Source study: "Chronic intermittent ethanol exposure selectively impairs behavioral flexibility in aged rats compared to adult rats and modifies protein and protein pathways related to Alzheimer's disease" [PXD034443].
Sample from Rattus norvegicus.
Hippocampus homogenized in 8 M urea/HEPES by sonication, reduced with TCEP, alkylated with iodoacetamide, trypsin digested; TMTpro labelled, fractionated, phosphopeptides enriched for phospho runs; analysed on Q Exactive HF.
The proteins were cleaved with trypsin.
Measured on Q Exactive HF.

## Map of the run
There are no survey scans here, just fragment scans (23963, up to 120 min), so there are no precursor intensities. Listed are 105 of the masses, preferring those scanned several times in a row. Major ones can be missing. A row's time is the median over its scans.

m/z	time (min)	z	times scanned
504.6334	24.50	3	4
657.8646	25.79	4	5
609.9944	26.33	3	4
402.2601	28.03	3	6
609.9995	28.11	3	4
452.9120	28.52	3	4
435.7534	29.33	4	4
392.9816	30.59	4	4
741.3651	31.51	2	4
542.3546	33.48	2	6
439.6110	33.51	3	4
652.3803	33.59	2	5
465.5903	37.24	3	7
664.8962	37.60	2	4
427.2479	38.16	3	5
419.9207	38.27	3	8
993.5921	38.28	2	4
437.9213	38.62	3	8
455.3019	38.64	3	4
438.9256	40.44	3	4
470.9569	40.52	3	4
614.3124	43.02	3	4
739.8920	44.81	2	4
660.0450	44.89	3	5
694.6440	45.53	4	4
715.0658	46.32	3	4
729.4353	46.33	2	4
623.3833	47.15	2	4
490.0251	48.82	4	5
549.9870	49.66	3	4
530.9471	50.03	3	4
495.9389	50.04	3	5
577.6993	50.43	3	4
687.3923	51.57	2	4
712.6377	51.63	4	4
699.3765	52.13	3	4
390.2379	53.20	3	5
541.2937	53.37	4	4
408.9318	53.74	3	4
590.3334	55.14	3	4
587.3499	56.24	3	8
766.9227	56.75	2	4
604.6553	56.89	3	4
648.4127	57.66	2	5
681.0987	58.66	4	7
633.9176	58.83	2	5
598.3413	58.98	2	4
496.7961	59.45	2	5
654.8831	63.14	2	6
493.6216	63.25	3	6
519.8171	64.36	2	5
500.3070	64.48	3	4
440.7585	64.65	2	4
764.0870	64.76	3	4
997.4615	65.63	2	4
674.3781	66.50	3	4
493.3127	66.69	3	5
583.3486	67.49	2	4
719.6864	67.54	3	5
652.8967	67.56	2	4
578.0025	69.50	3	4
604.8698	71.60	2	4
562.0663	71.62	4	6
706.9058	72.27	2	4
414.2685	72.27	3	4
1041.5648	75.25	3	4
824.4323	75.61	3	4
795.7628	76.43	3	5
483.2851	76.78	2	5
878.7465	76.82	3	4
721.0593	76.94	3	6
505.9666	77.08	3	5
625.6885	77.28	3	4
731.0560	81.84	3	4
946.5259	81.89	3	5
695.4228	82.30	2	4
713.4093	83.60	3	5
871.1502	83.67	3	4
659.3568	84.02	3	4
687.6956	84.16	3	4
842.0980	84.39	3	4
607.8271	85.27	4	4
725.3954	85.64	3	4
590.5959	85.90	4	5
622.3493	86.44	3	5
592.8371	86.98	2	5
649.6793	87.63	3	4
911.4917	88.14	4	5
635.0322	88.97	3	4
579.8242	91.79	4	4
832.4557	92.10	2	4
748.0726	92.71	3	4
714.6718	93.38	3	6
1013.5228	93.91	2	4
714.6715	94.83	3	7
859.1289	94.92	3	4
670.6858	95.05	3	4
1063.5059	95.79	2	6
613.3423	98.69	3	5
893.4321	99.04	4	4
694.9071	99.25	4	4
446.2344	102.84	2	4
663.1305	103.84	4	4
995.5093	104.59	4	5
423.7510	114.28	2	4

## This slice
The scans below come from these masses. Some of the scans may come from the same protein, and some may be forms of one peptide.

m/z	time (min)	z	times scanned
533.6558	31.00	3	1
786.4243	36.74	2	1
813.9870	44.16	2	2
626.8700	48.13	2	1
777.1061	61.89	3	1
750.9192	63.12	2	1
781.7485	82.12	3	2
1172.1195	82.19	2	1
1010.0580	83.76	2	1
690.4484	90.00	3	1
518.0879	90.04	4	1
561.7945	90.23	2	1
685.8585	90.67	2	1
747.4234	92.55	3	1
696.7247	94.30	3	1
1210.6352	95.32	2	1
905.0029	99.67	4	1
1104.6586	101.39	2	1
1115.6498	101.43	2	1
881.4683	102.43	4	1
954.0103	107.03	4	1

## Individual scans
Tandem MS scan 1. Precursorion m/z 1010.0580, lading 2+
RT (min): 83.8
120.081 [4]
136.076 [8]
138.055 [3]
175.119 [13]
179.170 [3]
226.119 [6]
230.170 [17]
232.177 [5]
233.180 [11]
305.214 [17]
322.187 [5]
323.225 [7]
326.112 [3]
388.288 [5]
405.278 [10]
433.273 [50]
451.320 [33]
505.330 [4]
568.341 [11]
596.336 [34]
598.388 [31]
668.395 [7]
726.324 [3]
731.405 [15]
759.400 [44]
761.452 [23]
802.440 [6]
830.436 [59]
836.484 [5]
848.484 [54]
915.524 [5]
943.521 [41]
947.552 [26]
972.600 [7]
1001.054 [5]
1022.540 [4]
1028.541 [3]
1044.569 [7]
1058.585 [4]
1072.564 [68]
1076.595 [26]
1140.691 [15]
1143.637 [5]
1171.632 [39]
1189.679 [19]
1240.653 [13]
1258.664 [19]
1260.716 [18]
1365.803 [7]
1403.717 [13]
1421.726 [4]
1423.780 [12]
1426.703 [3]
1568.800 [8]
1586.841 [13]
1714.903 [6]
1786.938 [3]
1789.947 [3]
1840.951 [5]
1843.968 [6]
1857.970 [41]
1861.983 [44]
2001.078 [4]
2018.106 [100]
Interpreted peaks:
120.081 → immonium F
136.076 → immonium Y
305.214 → cleaved tag
405.278 → a1
433.273 → b1
451.320 → y1
568.341 → a2
596.336 → b2
598.388 → y2
731.405 → a3
759.400 → b3
761.452 → y3
802.440 → a4
830.436 → b4
848.484 → y4
915.524 → a5
943.521 → b5
947.552 → y5
1001.054 → p-H2O++
1044.569 → a6
1058.585 → y6-H2O
1072.564 → b6
1076.595 → y6
1143.637 → a7
1171.632 → b7
1189.679 → y7
1240.653 → b8-H2O
1258.664 → b8
1260.716 → y8
1403.717 → b9-H2O
1421.726 → b9
1423.780 → y9
1568.800 → b10
1586.841 → y10
Best hit: [TMTpro]-QYYALEVSYFK[TMTpro]
How sure: high

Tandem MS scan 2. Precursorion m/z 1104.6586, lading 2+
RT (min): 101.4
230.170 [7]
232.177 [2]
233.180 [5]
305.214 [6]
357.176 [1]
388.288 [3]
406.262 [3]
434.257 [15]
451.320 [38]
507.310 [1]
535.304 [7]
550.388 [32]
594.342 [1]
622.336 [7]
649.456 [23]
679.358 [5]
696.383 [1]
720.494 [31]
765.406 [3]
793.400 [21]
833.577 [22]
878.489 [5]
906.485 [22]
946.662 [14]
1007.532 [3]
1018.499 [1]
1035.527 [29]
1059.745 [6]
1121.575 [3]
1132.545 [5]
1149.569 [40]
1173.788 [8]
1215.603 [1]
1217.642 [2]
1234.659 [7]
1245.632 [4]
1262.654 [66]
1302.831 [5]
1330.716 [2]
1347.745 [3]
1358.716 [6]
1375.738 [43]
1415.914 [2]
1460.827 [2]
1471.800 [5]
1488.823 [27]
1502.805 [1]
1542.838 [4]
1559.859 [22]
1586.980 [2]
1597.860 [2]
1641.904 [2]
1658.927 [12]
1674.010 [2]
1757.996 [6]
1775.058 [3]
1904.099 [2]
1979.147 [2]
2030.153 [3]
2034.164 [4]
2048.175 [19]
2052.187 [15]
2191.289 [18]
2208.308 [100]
Interpreted peaks:
305.214 → cleaved tag
357.176 → int NLE
406.262 → a1
434.257 → b1
451.320 → y1
507.310 → a2
535.304 → b2
550.388 → y2
594.342 → a3
622.336 → b3
649.456 → y3
679.358 → b4
720.494 → y4
765.406 → a5
793.400 → b5
833.577 → y5
878.489 → a6
906.485 → b6
946.662 → y6
1007.532 → a7
1018.499 → b7-NH3
1035.527 → b7
1059.745 → y7
1121.575 → a8
1132.545 → b8-NH3
1149.569 → b8
1173.788 → y8
1234.659 → a9
1245.632 → b9-NH3
1262.654 → b9
1302.831 → y9
1347.745 → a10
1358.716 → b10-NH3
1375.738 → b10
1415.914 → y10
1460.827 → a11
1471.800 → b11-NH3
1488.823 → b11
1542.838 → b12-NH3
1559.859 → b12
1586.980 → y12
1641.904 → b13-NH3
1658.927 → b13
1674.010 → y13
1757.996 → b14
1775.058 → y14
2208.308 → p
Best hit: [TMTpro]-ETSGNLENLLLAVVK[TMTpro]
How sure: high

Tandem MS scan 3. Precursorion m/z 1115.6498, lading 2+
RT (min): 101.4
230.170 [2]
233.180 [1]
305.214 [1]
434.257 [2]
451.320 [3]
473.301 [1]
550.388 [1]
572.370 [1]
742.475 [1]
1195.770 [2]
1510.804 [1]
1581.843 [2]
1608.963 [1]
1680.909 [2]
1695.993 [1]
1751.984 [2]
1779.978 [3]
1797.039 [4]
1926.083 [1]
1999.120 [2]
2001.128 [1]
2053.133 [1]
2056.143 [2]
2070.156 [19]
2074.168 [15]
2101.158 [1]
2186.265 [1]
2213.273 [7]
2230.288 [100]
Interpreted peaks:
305.214 → cleaved tag
434.257 → b1
451.320 → y1
550.388 → y2
1510.804 → b11
1581.843 → b12
1608.963 → y12
1680.909 → b13
1695.993 → y13
1751.984 → a14
1779.978 → b14
1797.039 → y14
2230.288 → p
Best hit: [TMTpro]-ETSGNLENLLLAVVK[TMTpro] with a sodium ion in place of a proton (+21.982 Da) (unlocalised)
How sure: low

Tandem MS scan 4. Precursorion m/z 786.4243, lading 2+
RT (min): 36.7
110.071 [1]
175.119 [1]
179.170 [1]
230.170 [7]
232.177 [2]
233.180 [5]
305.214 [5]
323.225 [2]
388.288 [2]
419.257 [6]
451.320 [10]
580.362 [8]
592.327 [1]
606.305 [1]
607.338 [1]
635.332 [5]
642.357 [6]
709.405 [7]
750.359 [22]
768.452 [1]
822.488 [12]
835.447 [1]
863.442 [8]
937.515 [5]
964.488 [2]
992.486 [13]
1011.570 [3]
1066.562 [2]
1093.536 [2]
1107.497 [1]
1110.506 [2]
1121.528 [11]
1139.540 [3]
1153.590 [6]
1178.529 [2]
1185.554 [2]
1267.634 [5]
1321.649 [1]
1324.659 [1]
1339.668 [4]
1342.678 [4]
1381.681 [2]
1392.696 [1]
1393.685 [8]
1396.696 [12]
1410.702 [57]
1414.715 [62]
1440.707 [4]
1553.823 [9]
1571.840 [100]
Interpreted peaks:
305.214 → cleaved tag
419.257 → b1
451.320 → y1
580.362 → y2
607.338 → a3
635.332 → b3
709.405 → y3
750.359 → b4
822.488 → y4
835.447 → a5
863.442 → b5
937.515 → y5
964.488 → a6
992.486 → b6
1066.562 → y6
1093.536 → a7
1121.528 → b7
1153.590 → y7
1571.840 → p
Best hit: [TMTpro]-NSEDLEEK[TMTpro]
How sure: high

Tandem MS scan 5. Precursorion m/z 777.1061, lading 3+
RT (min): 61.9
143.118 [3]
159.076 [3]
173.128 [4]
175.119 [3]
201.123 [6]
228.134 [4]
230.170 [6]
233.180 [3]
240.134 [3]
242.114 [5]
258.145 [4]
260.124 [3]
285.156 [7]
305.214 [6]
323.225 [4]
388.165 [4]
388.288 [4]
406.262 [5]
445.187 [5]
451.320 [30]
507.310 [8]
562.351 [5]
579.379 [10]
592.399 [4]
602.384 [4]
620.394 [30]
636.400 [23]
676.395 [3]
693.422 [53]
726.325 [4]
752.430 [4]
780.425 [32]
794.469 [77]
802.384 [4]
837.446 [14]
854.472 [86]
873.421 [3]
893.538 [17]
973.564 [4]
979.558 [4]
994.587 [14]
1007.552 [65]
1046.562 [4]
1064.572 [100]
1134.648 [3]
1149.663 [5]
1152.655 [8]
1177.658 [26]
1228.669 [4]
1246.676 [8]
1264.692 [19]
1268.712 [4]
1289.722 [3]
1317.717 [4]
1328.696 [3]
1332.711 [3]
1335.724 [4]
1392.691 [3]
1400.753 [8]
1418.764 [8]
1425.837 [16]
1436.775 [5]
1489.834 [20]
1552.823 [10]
Interpreted peaks:
159.076 → int SA
173.128 → int LS-CO
201.123 → int LS
240.134 → int GLS-H2O
242.114 → int SAT-H2O
258.145 → int GLS
260.124 → int SAT
305.214 → cleaved tag
451.320 → y1
562.351 → y2-NH3
579.379 → y2
636.400 → y3
676.395 → y4-NH3
693.422 → y4
794.469 → y5
893.538 → y6
979.558 → a6
994.587 → y7
1007.552 → b6
1046.562 → b7-H2O
1064.572 → b7
1134.648 → y9-H2O
1149.663 → a8
1152.655 → y9
1177.658 → b8
1246.676 → b9-H2O
1264.692 → b9
1317.717 → b10-H2O
1335.724 → b10
1418.764 → b11-H2O
1436.775 → b11
Best hit: [Acetyl]-TTIC[Carbamidomethyl]GK[TMTpro]GLSATVTGGQK[TMTpro]
How sure: high

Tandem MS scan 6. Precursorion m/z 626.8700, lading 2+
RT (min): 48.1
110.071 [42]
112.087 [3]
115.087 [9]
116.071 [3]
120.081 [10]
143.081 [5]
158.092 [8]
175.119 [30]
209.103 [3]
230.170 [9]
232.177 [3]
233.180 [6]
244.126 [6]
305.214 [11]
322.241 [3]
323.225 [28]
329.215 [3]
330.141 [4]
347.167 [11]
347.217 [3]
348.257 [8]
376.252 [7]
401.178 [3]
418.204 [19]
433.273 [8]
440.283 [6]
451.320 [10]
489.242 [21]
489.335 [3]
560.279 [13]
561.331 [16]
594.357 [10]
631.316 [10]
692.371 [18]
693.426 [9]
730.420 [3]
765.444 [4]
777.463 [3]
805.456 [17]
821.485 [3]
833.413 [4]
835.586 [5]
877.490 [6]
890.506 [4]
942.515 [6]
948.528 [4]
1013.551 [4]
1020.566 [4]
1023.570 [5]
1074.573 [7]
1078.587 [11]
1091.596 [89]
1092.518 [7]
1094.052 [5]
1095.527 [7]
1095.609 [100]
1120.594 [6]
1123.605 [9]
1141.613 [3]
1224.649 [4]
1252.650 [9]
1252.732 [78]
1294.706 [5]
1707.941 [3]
Interpreted peaks:
112.087 → immonium R-NH3
120.081 → immonium F
158.092 → y1-NH3
175.119 → y1
305.214 → cleaved tag
348.257 → a1
376.252 → b1
594.357 → b3
693.426 → b4
730.420 → y7
821.485 → b5
877.490 → y8
890.506 → b6-H2O
1252.732 → p
Best hit: [TMTpro]-AFAVQSAVR
How sure: fairly high

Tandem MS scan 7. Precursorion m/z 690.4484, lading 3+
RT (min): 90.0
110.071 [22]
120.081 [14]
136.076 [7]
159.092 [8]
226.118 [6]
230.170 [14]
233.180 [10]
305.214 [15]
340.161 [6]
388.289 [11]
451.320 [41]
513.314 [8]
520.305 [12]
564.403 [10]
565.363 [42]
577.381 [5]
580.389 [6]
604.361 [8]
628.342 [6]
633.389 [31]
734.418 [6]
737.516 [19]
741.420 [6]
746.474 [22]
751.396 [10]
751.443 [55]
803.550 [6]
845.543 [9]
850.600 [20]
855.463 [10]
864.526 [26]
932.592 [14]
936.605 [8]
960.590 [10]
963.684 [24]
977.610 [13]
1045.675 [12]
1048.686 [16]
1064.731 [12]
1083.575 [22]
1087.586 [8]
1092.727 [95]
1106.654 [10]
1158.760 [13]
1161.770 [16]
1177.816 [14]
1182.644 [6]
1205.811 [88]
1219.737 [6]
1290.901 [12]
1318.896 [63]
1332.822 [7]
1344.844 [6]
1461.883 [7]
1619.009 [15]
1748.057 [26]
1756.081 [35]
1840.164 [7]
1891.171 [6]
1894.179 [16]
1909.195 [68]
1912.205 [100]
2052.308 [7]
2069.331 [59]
Interpreted peaks:
159.092 → immonium W
305.214 → cleaved tag
451.320 → y1
565.363 → y2
734.418 → y3-NH3
737.516 → b1
751.443 → y3
850.600 → b2
864.526 → y4
960.590 → y5-NH3
963.684 → b3
977.610 → y5
1064.731 → a4
1092.727 → b4
1106.654 → y6
1177.816 → a5
1205.811 → b5
1219.737 → y7
1290.901 → a6
1318.896 → b6
1332.822 → y8
1619.009 → b8
2069.331 → p
Best hit: [TMTpro]-K[TMTpro]LLELLWNK[TMTpro]
How sure: high

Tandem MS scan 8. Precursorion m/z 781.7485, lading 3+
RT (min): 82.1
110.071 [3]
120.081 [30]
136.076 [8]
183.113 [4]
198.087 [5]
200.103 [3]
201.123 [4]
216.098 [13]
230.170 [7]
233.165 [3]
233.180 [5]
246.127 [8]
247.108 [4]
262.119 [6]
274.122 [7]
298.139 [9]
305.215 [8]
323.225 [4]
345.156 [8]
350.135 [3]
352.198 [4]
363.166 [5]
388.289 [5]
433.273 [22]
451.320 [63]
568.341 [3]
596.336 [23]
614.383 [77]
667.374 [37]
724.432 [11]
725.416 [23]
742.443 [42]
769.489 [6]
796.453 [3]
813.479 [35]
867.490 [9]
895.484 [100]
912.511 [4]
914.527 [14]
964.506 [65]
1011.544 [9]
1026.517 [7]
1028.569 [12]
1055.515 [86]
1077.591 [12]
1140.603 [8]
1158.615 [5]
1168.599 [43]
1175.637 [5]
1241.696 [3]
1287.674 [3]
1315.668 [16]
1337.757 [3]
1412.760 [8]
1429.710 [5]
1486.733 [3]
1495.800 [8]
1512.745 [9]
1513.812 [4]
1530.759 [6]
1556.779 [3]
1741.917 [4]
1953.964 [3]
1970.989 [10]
Interpreted peaks:
120.081 → immonium F
136.076 → immonium Y
198.087 → int NT-H2O
200.103 → int AQ
216.098 → int NT
246.127 → int IC[Carbamidomethyl]-CO
262.119 → int FN
274.122 → int IC[Carbamidomethyl]
305.215 → cleaved tag
345.156 → int FNT-H2O
350.135 → int YAD
363.166 → int FNT
433.273 → b1
451.320 → y1
568.341 → a2
596.336 → b2
614.383 → y2
667.374 → b3
724.432 → y3-H2O
725.416 → y3-NH3
742.443 → y3
796.453 → y4-NH3
813.479 → y4
867.490 → a5
895.484 → b5
914.527 → y5
1011.544 → y6-NH3
1028.569 → y6
1055.515 → b6
1140.603 → a7
1158.615 → y7-NH3
1168.599 → b7
1175.637 → y7
1287.674 → a8
1315.668 → b8
1429.710 → b9
1512.745 → b10-H2O
1530.759 → b10
Best hit: [TMTpro]-QYADIC[Carbamidomethyl]LFNTAQYK[TMTpro]
How sure: high

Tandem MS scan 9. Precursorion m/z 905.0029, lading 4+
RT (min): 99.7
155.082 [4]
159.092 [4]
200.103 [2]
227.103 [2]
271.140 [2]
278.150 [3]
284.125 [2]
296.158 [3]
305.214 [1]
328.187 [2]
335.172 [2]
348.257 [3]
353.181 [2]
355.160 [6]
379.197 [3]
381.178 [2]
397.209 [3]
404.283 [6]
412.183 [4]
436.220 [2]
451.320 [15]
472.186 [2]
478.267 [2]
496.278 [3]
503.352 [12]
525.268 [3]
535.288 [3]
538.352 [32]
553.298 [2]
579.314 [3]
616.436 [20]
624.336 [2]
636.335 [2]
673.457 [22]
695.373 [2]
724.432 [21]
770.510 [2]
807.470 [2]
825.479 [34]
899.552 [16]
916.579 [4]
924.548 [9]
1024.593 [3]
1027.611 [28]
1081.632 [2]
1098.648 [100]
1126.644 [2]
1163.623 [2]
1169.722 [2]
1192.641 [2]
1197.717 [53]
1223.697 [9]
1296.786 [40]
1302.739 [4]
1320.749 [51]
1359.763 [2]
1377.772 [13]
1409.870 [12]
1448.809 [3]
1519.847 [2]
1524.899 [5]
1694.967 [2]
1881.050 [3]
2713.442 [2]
Interpreted peaks:
155.082 → int GP
159.092 → immonium W
200.103 → int QA
227.103 → int PE
271.140 → int GAAA
278.150 → int PPT-H2O
284.125 → int GPE
296.158 → int PPT
305.214 → cleaved tag
328.187 → int VLD
353.181 → int GPPT
355.160 → int PEQ
397.209 → int LGPE
404.283 → b1
412.183 → int GPEQ
451.320 → y1
496.278 → int PPTTV
503.352 → b2
525.268 → int PEQAV
538.352 → y2
616.436 → b3
624.336 → int PEQAVV
673.457 → b4
724.432 → y3
770.510 → b5
807.470 → y4-H2O
825.479 → y4
899.552 → b6
924.548 → y5
1027.611 → b7
1098.648 → b8
1126.644 → y7
1169.722 → a9
1197.717 → b9
1223.697 → y8
1296.786 → b10
1302.739 → y9-H2O
1320.749 → y9
1359.763 → y10-H2O
1377.772 → y10
1409.870 → b11
1448.809 → y11
1519.847 → y12
1524.899 → b12
1881.050 → b15-H2O
Best hit: [TMTpro]-VVLGPEQAVVLDC[Carbamidomethyl]TLGAAAAGPPTTVTWSK[TMTpro]
How sure: high

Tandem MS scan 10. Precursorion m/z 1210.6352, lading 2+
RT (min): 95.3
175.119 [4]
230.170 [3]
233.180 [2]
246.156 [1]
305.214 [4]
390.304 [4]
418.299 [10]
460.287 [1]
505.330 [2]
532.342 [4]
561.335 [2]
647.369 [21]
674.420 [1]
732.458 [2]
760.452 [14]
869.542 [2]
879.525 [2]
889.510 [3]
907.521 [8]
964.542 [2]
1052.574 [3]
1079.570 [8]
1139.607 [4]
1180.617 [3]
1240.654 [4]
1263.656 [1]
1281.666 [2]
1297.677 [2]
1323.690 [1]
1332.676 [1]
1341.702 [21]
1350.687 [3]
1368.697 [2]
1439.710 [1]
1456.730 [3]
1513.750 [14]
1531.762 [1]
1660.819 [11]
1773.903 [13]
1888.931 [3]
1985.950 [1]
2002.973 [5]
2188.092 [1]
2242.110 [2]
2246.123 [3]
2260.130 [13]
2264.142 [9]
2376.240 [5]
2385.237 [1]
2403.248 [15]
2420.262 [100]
Interpreted peaks:
175.119 → y1
246.156 → y2
305.214 → cleaved tag
390.304 → a1
418.299 → b1
460.287 → y4
532.342 → b2
561.335 → y5
647.369 → b3
674.420 → y6
732.458 → a4
760.452 → b4
879.525 → a5
889.510 → y8
907.521 → b5
964.542 → b6
1052.574 → y9
1079.570 → b7
1139.607 → y10
1180.617 → b8
1240.654 → y11
1263.656 → b9-H2O
1281.666 → b9
1323.690 → y12-H2O
1341.702 → y12
1350.687 → b10-H2O
1368.697 → b10
1439.710 → y13-NH3
1456.730 → y13
1513.750 → y14
1531.762 → b11
1660.819 → y15
1773.903 → y16
1888.931 → y17
1985.950 → y18-NH3
2002.973 → y18
2420.262 → p
Best hit: [TMTpro]-LNDLFGDTTSYQSLTTLAR
How sure: high

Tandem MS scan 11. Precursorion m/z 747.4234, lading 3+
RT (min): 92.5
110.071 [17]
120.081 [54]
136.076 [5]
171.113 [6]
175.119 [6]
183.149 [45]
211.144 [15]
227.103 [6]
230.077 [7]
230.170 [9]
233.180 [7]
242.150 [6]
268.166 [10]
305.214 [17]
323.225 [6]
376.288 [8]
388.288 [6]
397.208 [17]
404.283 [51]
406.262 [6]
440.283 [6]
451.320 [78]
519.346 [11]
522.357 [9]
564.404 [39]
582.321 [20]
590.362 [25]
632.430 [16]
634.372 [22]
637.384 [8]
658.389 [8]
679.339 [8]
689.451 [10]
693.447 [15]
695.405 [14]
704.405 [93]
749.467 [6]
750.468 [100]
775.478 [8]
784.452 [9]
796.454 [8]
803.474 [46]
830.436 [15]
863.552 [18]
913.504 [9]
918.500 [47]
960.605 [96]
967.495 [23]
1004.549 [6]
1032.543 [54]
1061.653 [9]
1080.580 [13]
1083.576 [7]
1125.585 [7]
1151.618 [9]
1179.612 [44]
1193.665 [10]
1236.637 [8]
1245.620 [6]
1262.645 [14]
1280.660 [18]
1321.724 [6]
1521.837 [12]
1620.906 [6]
Interpreted peaks:
120.081 → immonium F
171.113 → int IG
183.149 → int PI-CO
211.144 → int PI
230.077 → int DN
268.166 → int PIG
305.214 → cleaved tag
376.288 → a1
397.208 → int PIGE
404.283 → b1
451.320 → y1
564.404 → y2
590.362 → b2
693.447 → y3
704.405 → b3
750.468 → y4
775.478 → a4
803.474 → b4
863.552 → y5
918.500 → b5
960.605 → y6
1004.549 → a6
1032.543 → b6
1061.653 → y7
1151.618 → a7
1179.612 → b7
1262.645 → b8-H2O
1280.660 → b8
Best hit: [TMTpro]-VWNVDNFTPIGEIK[TMTpro]
How sure: high

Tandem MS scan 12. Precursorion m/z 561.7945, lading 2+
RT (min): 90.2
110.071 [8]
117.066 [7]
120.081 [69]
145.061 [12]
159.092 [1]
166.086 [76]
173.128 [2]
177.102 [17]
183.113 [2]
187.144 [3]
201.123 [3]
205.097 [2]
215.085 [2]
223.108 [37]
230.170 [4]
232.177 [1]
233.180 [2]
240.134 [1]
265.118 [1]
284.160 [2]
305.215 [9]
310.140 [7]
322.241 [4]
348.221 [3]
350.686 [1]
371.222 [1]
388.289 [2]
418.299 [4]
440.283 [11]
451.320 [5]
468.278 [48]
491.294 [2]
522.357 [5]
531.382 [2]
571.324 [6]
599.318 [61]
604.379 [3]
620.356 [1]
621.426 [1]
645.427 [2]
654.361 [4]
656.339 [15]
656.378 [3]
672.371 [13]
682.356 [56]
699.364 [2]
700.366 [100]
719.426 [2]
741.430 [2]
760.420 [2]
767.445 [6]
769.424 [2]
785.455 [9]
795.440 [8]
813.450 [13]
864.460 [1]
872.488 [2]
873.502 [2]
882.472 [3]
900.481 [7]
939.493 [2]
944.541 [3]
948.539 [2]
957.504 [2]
Interpreted peaks:
117.066 → int SG-CO
120.081 → immonium F
145.061 → int SG
166.086 → y1
173.128 → int IS-CO
183.113 → int IS-H2O
201.123 → int IS
205.097 → y2-H2O
223.108 → y2
305.215 → cleaved tag
310.140 → y3
440.283 → a1
468.278 → b1
571.324 → a2
599.318 → b2
672.371 → a3
682.356 → b3-H2O
700.366 → b3
785.455 → a4
795.440 → b4-H2O
813.450 → b4
872.488 → a5
882.472 → b5-H2O
900.481 → b5
939.493 → b6-H2O
957.504 → b6
Best hit: [TMTpro]-YMTISGF
How sure: high

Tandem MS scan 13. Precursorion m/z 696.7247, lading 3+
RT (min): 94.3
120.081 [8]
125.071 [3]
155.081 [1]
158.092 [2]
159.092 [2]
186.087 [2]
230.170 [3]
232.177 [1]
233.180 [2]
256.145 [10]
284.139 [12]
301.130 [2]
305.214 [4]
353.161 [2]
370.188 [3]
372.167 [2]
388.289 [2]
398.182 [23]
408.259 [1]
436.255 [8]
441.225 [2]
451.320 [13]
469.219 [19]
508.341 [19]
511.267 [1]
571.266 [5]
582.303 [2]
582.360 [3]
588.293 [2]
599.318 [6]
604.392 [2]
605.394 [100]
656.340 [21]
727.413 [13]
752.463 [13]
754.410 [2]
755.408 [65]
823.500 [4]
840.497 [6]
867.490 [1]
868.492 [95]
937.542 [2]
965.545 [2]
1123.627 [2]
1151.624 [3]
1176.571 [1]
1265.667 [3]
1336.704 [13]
Interpreted peaks:
120.081 → immonium F
155.081 → int PG
158.092 → int NA-CO
159.092 → immonium W
186.087 → int NA
256.145 → int PW-CO
284.139 → int PW
301.130 → int WN
305.214 → cleaved tag
372.167 → int WNA
398.182 → int PWN
408.259 → a1
436.255 → b1
451.320 → y1
469.219 → int PWNA
508.341 → y2
511.267 → int LPWN
599.318 → b2
605.394 → y3
656.340 → b3
727.413 → a4
752.463 → y4
755.408 → b4
823.500 → y5
840.497 → a5
868.492 → b5
937.542 → y6
965.545 → b6
1123.627 → y7
1151.624 → b7
1265.667 → b8
1336.704 → b9
Best hit: [TMTpro]-MYGVLPWNAFPGK[TMTpro]
How sure: high

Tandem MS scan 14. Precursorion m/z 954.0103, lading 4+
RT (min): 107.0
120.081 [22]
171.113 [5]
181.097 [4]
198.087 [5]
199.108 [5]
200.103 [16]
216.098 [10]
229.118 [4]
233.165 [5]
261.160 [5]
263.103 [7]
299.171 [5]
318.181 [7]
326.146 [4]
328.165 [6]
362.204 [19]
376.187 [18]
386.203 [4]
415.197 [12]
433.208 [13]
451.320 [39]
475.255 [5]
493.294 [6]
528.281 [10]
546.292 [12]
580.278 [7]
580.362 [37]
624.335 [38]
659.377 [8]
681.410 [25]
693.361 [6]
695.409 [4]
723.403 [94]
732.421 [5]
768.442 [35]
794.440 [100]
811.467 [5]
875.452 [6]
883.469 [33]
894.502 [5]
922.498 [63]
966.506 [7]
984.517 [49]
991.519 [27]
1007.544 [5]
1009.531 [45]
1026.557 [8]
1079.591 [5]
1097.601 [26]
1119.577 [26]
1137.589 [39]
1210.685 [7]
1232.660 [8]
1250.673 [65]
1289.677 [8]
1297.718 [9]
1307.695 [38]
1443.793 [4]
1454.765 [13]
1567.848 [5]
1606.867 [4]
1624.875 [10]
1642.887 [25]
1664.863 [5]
Interpreted peaks:
120.081 → immonium F
171.113 → int VA
181.097 → int PT-H2O
198.087 → int QS-H2O
199.108 → int PT
200.103 → int AQ
216.098 → int QS
229.118 → int ID
233.165 → int FI-CO
261.160 → int FI
263.103 → int DF
299.171 → int VAQ
318.181 → int IGF
376.187 → int FID
386.203 → int VAQS
415.197 → int AQSQ
433.208 → int GFID
451.320 → y1
475.255 → int DFIV
493.294 → b2
546.292 → int PTFSL
580.362 → y2
624.335 → b3
659.377 → int PTFSLL
681.410 → y3
695.409 → a4
723.403 → b4
768.442 → y4
794.440 → b5
883.469 → y5
894.502 → a6
922.498 → b6
966.506 → y6-H2O
984.517 → y6
991.519 → b7-H2O
1009.531 → b7
1079.591 → y7-H2O
1097.601 → y7
1119.577 → b8-H2O
1137.589 → b8
1210.685 → y8
1232.660 → b9-H2O
1250.673 → b9
1289.677 → b10-H2O
1297.718 → y9
1307.695 → b10
1454.765 → b11
1567.848 → b12
1624.875 → y12-H2O
1642.887 → y12
1664.863 → b13-H2O
Best hit: [TMTpro]-STMVAQSQIGFIDFIVEPTFSLLTDSTEK[TMTpro]
How sure: high

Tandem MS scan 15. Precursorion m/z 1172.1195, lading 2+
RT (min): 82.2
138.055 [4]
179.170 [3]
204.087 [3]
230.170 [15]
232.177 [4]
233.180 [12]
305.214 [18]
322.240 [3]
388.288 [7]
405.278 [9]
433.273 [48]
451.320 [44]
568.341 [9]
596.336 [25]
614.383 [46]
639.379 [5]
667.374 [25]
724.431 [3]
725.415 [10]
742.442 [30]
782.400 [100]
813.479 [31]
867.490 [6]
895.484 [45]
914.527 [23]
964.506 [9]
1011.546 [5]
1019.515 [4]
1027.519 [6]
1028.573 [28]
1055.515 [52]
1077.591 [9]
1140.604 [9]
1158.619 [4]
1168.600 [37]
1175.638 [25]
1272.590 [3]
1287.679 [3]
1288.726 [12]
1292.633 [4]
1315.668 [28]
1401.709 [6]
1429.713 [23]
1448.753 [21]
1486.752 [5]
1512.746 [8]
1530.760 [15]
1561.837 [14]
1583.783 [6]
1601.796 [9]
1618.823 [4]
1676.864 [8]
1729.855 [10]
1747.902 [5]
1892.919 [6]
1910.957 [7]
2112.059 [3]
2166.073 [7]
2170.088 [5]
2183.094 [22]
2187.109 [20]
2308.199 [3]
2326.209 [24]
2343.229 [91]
The same neutral mass as scan 8, at another charge and at about the same time. The peaks in common include scan 8's b10, y1, y2, y3, y4, y5, y6 and y7.
Interpreted peaks:
305.214 → cleaved tag
405.278 → a1
433.273 → b1
451.320 → y1
568.341 → a2
596.336 → b2
614.383 → y2
639.379 → a3
667.374 → b3
724.431 → y3-H2O
725.415 → y3-NH3
742.442 → y3
782.400 → b4
813.479 → y4
867.490 → a5
895.484 → b5
914.527 → y5
1011.546 → y6-NH3
1027.519 → a6
1028.573 → y6
1055.515 → b6
1140.604 → a7
1158.619 → y7-NH3
1168.600 → b7
1175.638 → y7
1287.679 → a8
1288.726 → y8
1315.668 → b8
1401.709 → a9
1429.713 → b9
1448.753 → y9
1512.746 → b10-H2O
1530.760 → b10
1561.837 → y10
1583.783 → b11-H2O
1601.796 → b11
1676.864 → y11
1729.855 → b12
1747.902 → y12
1892.919 → b13
1910.957 → y13
2343.229 → p
Best hit: [TMTpro]-QYADIC[Carbamidomethyl]LFNTAQYK[TMTpro]
How sure: high

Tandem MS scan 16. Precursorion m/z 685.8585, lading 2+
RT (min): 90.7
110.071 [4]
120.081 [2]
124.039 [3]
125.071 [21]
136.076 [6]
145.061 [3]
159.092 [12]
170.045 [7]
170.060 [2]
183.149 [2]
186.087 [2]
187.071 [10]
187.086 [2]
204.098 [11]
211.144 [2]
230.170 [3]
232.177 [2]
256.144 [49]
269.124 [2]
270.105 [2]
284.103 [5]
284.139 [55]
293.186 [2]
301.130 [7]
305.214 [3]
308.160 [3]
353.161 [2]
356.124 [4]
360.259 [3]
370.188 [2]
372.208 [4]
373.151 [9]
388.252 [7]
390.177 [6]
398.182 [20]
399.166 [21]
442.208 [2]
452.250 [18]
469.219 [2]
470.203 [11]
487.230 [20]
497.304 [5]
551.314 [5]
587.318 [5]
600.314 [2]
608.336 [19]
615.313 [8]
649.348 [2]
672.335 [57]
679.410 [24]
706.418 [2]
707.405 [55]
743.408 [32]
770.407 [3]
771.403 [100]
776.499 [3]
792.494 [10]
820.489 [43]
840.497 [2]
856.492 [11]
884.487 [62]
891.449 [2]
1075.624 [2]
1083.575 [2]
Interpreted peaks:
136.076 → immonium Y
159.092 → immonium W
183.149 → int LP-CO
186.087 → y2-H2O
187.071 → y2-NH3
204.098 → y2
211.144 → int LP
256.144 → int PW-CO
284.139 → int PW
301.130 → int WN
305.214 → cleaved tag
373.151 → y3-NH3
390.177 → y3
398.182 → int PWN
452.250 → b1
469.219 → y4-H2O
470.203 → y4-NH3
487.230 → y4
551.314 → b2-CH4SO
587.318 → a2
600.314 → y5
608.336 → b3-CH4SO
615.313 → b2
672.335 → b3
707.405 → b4-CH4SO
743.408 → a4
771.403 → b4
820.489 → b5-CH4SO
856.492 → a5
884.487 → b5
Best hit: [TMTpro]-M[Oxidation]YGVLPWNA
How sure: high

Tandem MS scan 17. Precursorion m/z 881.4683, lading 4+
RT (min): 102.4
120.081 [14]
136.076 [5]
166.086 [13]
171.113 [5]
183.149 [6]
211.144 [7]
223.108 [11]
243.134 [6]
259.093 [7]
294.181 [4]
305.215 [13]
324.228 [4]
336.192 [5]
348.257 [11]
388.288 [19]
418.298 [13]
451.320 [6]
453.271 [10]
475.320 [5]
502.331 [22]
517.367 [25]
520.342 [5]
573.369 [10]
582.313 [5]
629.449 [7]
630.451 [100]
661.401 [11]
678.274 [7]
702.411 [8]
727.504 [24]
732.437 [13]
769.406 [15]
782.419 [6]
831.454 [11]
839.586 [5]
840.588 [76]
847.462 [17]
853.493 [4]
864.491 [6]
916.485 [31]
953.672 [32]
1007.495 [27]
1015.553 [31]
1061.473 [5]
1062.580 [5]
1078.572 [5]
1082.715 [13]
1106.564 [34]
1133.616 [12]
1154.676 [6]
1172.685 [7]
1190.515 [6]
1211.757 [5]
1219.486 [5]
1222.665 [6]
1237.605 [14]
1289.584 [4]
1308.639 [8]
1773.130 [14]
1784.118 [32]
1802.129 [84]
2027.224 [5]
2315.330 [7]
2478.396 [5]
Interpreted peaks:
120.081 → immonium F
136.076 → immonium Y
166.086 → y1
171.113 → int IG
183.149 → int IP-CO
211.144 → int IP
223.108 → y2
243.134 → int IE
259.093 → int EE
305.215 → cleaved tag
324.228 → int IPL
336.192 → y3
418.298 → b1
453.271 → int PLIE
502.331 → int SK[TMTpro]-H2O
517.367 → b2
520.342 → int SK[TMTpro]
582.313 → int PLIEE
630.451 → b3
678.274 → int PESSNY
727.504 → b4
840.588 → b5
953.672 → b6
1082.715 → b7
1211.757 → b8
1784.118 → b11-H2O
1802.129 → b11
Best hit: [TMTpro]-IVIPLIEEASK[TMTpro]PESSNYGASSSSTMIGF
How sure: fairly high

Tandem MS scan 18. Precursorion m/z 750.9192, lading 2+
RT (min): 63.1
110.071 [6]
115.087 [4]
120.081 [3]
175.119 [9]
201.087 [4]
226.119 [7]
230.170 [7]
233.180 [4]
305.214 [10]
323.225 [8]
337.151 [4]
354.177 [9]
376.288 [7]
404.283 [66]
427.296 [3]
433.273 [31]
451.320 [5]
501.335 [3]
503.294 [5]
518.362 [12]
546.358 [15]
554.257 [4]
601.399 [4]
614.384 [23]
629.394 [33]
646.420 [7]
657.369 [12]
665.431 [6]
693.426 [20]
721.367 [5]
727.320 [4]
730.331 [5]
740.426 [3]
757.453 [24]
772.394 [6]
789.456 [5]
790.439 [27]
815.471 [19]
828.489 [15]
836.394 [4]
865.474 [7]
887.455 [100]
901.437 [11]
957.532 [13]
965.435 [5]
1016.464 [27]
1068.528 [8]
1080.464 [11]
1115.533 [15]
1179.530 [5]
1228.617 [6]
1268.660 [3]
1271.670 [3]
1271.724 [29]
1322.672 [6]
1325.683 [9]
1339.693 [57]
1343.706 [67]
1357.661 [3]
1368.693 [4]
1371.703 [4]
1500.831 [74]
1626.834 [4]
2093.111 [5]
Interpreted peaks:
120.081 → immonium F
305.214 → cleaved tag
433.273 → b1
451.320 → y1
518.362 → a2
546.358 → b2
614.384 → y2
665.431 → a3
693.426 → b3
887.455 → b5
1500.831 → p
Best hit: [TMTpro]-QIFGDYK[TMTpro], carrying a sodium ion in place of a proton (+21.982 Da) at an undetermined site
How sure: fairly high

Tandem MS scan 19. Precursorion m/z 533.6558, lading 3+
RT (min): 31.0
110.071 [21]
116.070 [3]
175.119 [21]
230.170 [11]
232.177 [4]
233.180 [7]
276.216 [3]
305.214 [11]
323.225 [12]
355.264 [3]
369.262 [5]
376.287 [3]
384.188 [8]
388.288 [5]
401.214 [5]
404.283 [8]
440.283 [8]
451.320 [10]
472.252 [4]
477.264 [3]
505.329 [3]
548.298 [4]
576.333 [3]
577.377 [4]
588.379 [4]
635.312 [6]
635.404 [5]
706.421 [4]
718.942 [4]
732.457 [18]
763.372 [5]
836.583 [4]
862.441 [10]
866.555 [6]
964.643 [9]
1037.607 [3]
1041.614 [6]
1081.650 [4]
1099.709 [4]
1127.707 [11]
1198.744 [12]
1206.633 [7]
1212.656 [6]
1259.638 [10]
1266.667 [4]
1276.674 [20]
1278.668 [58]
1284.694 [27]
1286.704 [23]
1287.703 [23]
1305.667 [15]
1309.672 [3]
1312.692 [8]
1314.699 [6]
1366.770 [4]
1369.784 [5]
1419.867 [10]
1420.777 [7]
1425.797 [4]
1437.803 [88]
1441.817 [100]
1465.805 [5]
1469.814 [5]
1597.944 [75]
Interpreted peaks:
175.119 → y1
305.214 → cleaved tag
369.262 → b1++
384.188 → y3-NH3
401.214 → y3
472.252 → y4
635.312 → y5
763.372 → y6
836.583 → b2
862.441 → y7
964.643 → b3
1099.709 → a4
1127.707 → b4
1198.744 → b5
Best hit: [TMTpro]-K[TMTpro]VQYAPER
How sure: fairly high

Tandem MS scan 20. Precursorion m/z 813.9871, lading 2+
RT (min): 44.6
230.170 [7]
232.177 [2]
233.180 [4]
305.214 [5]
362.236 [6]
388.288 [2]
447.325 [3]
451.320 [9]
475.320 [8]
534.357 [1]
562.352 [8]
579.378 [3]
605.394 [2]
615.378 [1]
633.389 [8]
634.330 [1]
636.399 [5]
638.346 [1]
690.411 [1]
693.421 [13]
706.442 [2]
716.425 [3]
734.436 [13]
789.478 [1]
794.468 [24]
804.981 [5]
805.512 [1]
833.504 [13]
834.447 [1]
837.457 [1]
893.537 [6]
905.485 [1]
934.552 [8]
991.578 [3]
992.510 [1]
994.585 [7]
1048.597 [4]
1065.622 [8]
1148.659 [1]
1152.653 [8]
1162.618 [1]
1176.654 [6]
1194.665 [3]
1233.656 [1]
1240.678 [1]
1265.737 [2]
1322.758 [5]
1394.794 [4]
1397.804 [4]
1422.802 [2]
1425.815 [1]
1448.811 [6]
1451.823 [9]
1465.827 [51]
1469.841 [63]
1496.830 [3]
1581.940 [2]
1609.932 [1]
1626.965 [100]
Compared with scan 5, the neutral mass is about 702.34 Da lighter. The peaks in common include that scan's y1, y2, y3, y4, y5, y6, y7 and y9. Moved by the same mass: that scan's b7 to 362.236 (b1 here), b8 to 475.320 (b2 here), b9 to 562.352 (b3 here), b10 to 633.389 (b4 here), b11 to 734.436 (b5 here).
Interpreted peaks:
305.214 → cleaved tag
362.236 → b1
447.325 → a2
451.320 → y1
475.320 → b2
534.357 → a3
562.352 → b3
579.378 → y2
605.394 → a4
615.378 → b4-H2O
633.389 → b4
636.399 → y3
693.421 → y4
706.442 → a5
716.425 → b5-H2O
734.436 → b5
794.468 → y5
804.981 → p-H2O++
805.512 → a6
833.504 → b6
893.537 → y6
934.552 → b7
991.578 → b8
994.585 → y7
1048.597 → b9
1065.622 → y8
1148.659 → a10
1152.653 → y9
1176.654 → b10
1265.737 → y10
1626.965 → p
Best hit: [TMTpro]-GLSATVTGGQK[TMTpro]
How sure: high

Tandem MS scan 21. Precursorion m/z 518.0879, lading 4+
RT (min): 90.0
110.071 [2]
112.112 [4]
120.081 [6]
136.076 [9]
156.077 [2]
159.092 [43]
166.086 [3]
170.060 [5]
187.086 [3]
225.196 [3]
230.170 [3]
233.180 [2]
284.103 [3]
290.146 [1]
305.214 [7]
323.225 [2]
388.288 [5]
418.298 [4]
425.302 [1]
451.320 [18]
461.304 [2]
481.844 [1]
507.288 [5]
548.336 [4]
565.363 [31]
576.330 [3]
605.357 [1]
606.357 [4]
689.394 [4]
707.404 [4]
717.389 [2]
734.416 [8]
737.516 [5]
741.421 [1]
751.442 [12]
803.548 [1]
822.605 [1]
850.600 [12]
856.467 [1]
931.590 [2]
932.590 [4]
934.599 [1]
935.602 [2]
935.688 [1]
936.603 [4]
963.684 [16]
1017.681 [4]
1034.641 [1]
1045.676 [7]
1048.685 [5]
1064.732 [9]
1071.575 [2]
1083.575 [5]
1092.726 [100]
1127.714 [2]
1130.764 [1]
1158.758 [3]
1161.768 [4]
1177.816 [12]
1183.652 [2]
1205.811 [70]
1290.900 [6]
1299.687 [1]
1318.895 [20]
The same neutral mass as scan 7, at another charge and at about the same time. The peaks in common include scan 7's b2, b3, b4, b5, b6, y1, y2 and y3.
Interpreted peaks:
159.092 → immonium W
305.214 → cleaved tag
451.320 → y1
548.336 → y2-NH3
565.363 → y2
734.416 → y3-NH3
737.516 → b1
751.442 → y3
822.605 → a2
850.600 → b2
935.688 → a3
963.684 → b3
1064.732 → a4
1092.726 → b4
1177.816 → a5
1205.811 → b5
1290.900 → a6
1318.895 → b6
Best hit: [TMTpro]-K[TMTpro]LLELLWNK[TMTpro]
How sure: high

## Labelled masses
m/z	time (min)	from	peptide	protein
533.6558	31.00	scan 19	[TMTpro]-K[TMTpro]VQYAPER	Arrb1
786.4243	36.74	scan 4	[TMTpro]-NSEDLEEK[TMTpro]	Pde1a
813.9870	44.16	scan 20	[TMTpro]-GLSATVTGGQK[TMTpro]	Plp1
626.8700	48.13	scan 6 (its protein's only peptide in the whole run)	[TMTpro]-AFAVQSAVR	Bms1 (rests on one peptide)
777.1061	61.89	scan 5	[Acetyl]-TTIC[Carbamidomethyl]GK[TMTpro]GLSATVTGGQK[TMTpro]	Plp1
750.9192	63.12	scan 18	[TMTpro]-QIFGDYK[TMTpro] + a sodium ion in place of a proton (+21.982 Da) (site open)	Plp1
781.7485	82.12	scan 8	[TMTpro]-QYADIC[Carbamidomethyl]LFNTAQYK[TMTpro]	Arrb1
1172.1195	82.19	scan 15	[TMTpro]-QYADIC[Carbamidomethyl]LFNTAQYK[TMTpro]	Arrb1
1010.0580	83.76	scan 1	[TMTpro]-QYYALEVSYFK[TMTpro]	Cops5
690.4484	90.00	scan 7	[TMTpro]-K[TMTpro]LLELLWNK[TMTpro]	Cops5
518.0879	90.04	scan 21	[TMTpro]-K[TMTpro]LLELLWNK[TMTpro]	Cops5
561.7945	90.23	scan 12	[TMTpro]-YMTISGF	Anxa5
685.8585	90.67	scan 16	[TMTpro]-M[Oxidation]YGVLPWNA	Plp1
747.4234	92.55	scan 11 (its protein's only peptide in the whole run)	[TMTpro]-VWNVDNFTPIGEIK[TMTpro]	Kif21b (rests on one peptide)
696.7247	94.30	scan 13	[TMTpro]-MYGVLPWNAFPGK[TMTpro]	Plp1
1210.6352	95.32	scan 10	[TMTpro]-LNDLFGDTTSYQSLTTLAR	Htt
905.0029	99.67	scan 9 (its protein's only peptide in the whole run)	[TMTpro]-VVLGPEQAVVLDC[Carbamidomethyl]TLGAAAAGPPTTVTWSK[TMTpro]	Igdcc4 (rests on one peptide)
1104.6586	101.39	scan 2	[TMTpro]-ETSGNLENLLLAVVK[TMTpro]	Anxa5
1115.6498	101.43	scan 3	[TMTpro]-ETSGNLENLLLAVVK[TMTpro] + a sodium ion in place of a proton (+21.982 Da) (site open) (only a guess)	Anxa5, if the peptide is right
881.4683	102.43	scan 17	[TMTpro]-IVIPLIEEASK[TMTpro]PESSNYGASSSSTMIGF	Pde1a
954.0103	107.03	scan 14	[TMTpro]-STMVAQSQIGFIDFIVEPTFSLLTDSTEK[TMTpro]	Pde1a

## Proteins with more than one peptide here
- Scans 1, 7 and 21: 2 peptides of COP9 signalosome complex subunit 5 (Cops5, F7EUU4). These scans cover residues 275-285 and 291-299 of its 389 residues.
- Scans 2 and 12: 2 peptides of Annexin A5 (Anxa5, P14668). These scans cover residues 211-217 and 226-240 of its 319 residues. Scan 3 may belong here too.
- Scans 4, 14 and 17: 3 peptides of Phosphodiesterase (Pde1a, A0A8I5Y792). These scans cover residues 433-489 and 552-559 of its 565 residues.
- Scans 5, 13, 16, 18 and 20: 5 peptides of Myelin proteolipid protein (Plp1, P60203). These scans cover residues 99-122 and 206-218 of its 277 residues.
- Scans 8, 15 and 19: 2 peptides of Beta-arrestin-1 (Arrb1, P29066). These scans cover residues 170-177 and 237-250 of its 418 residues.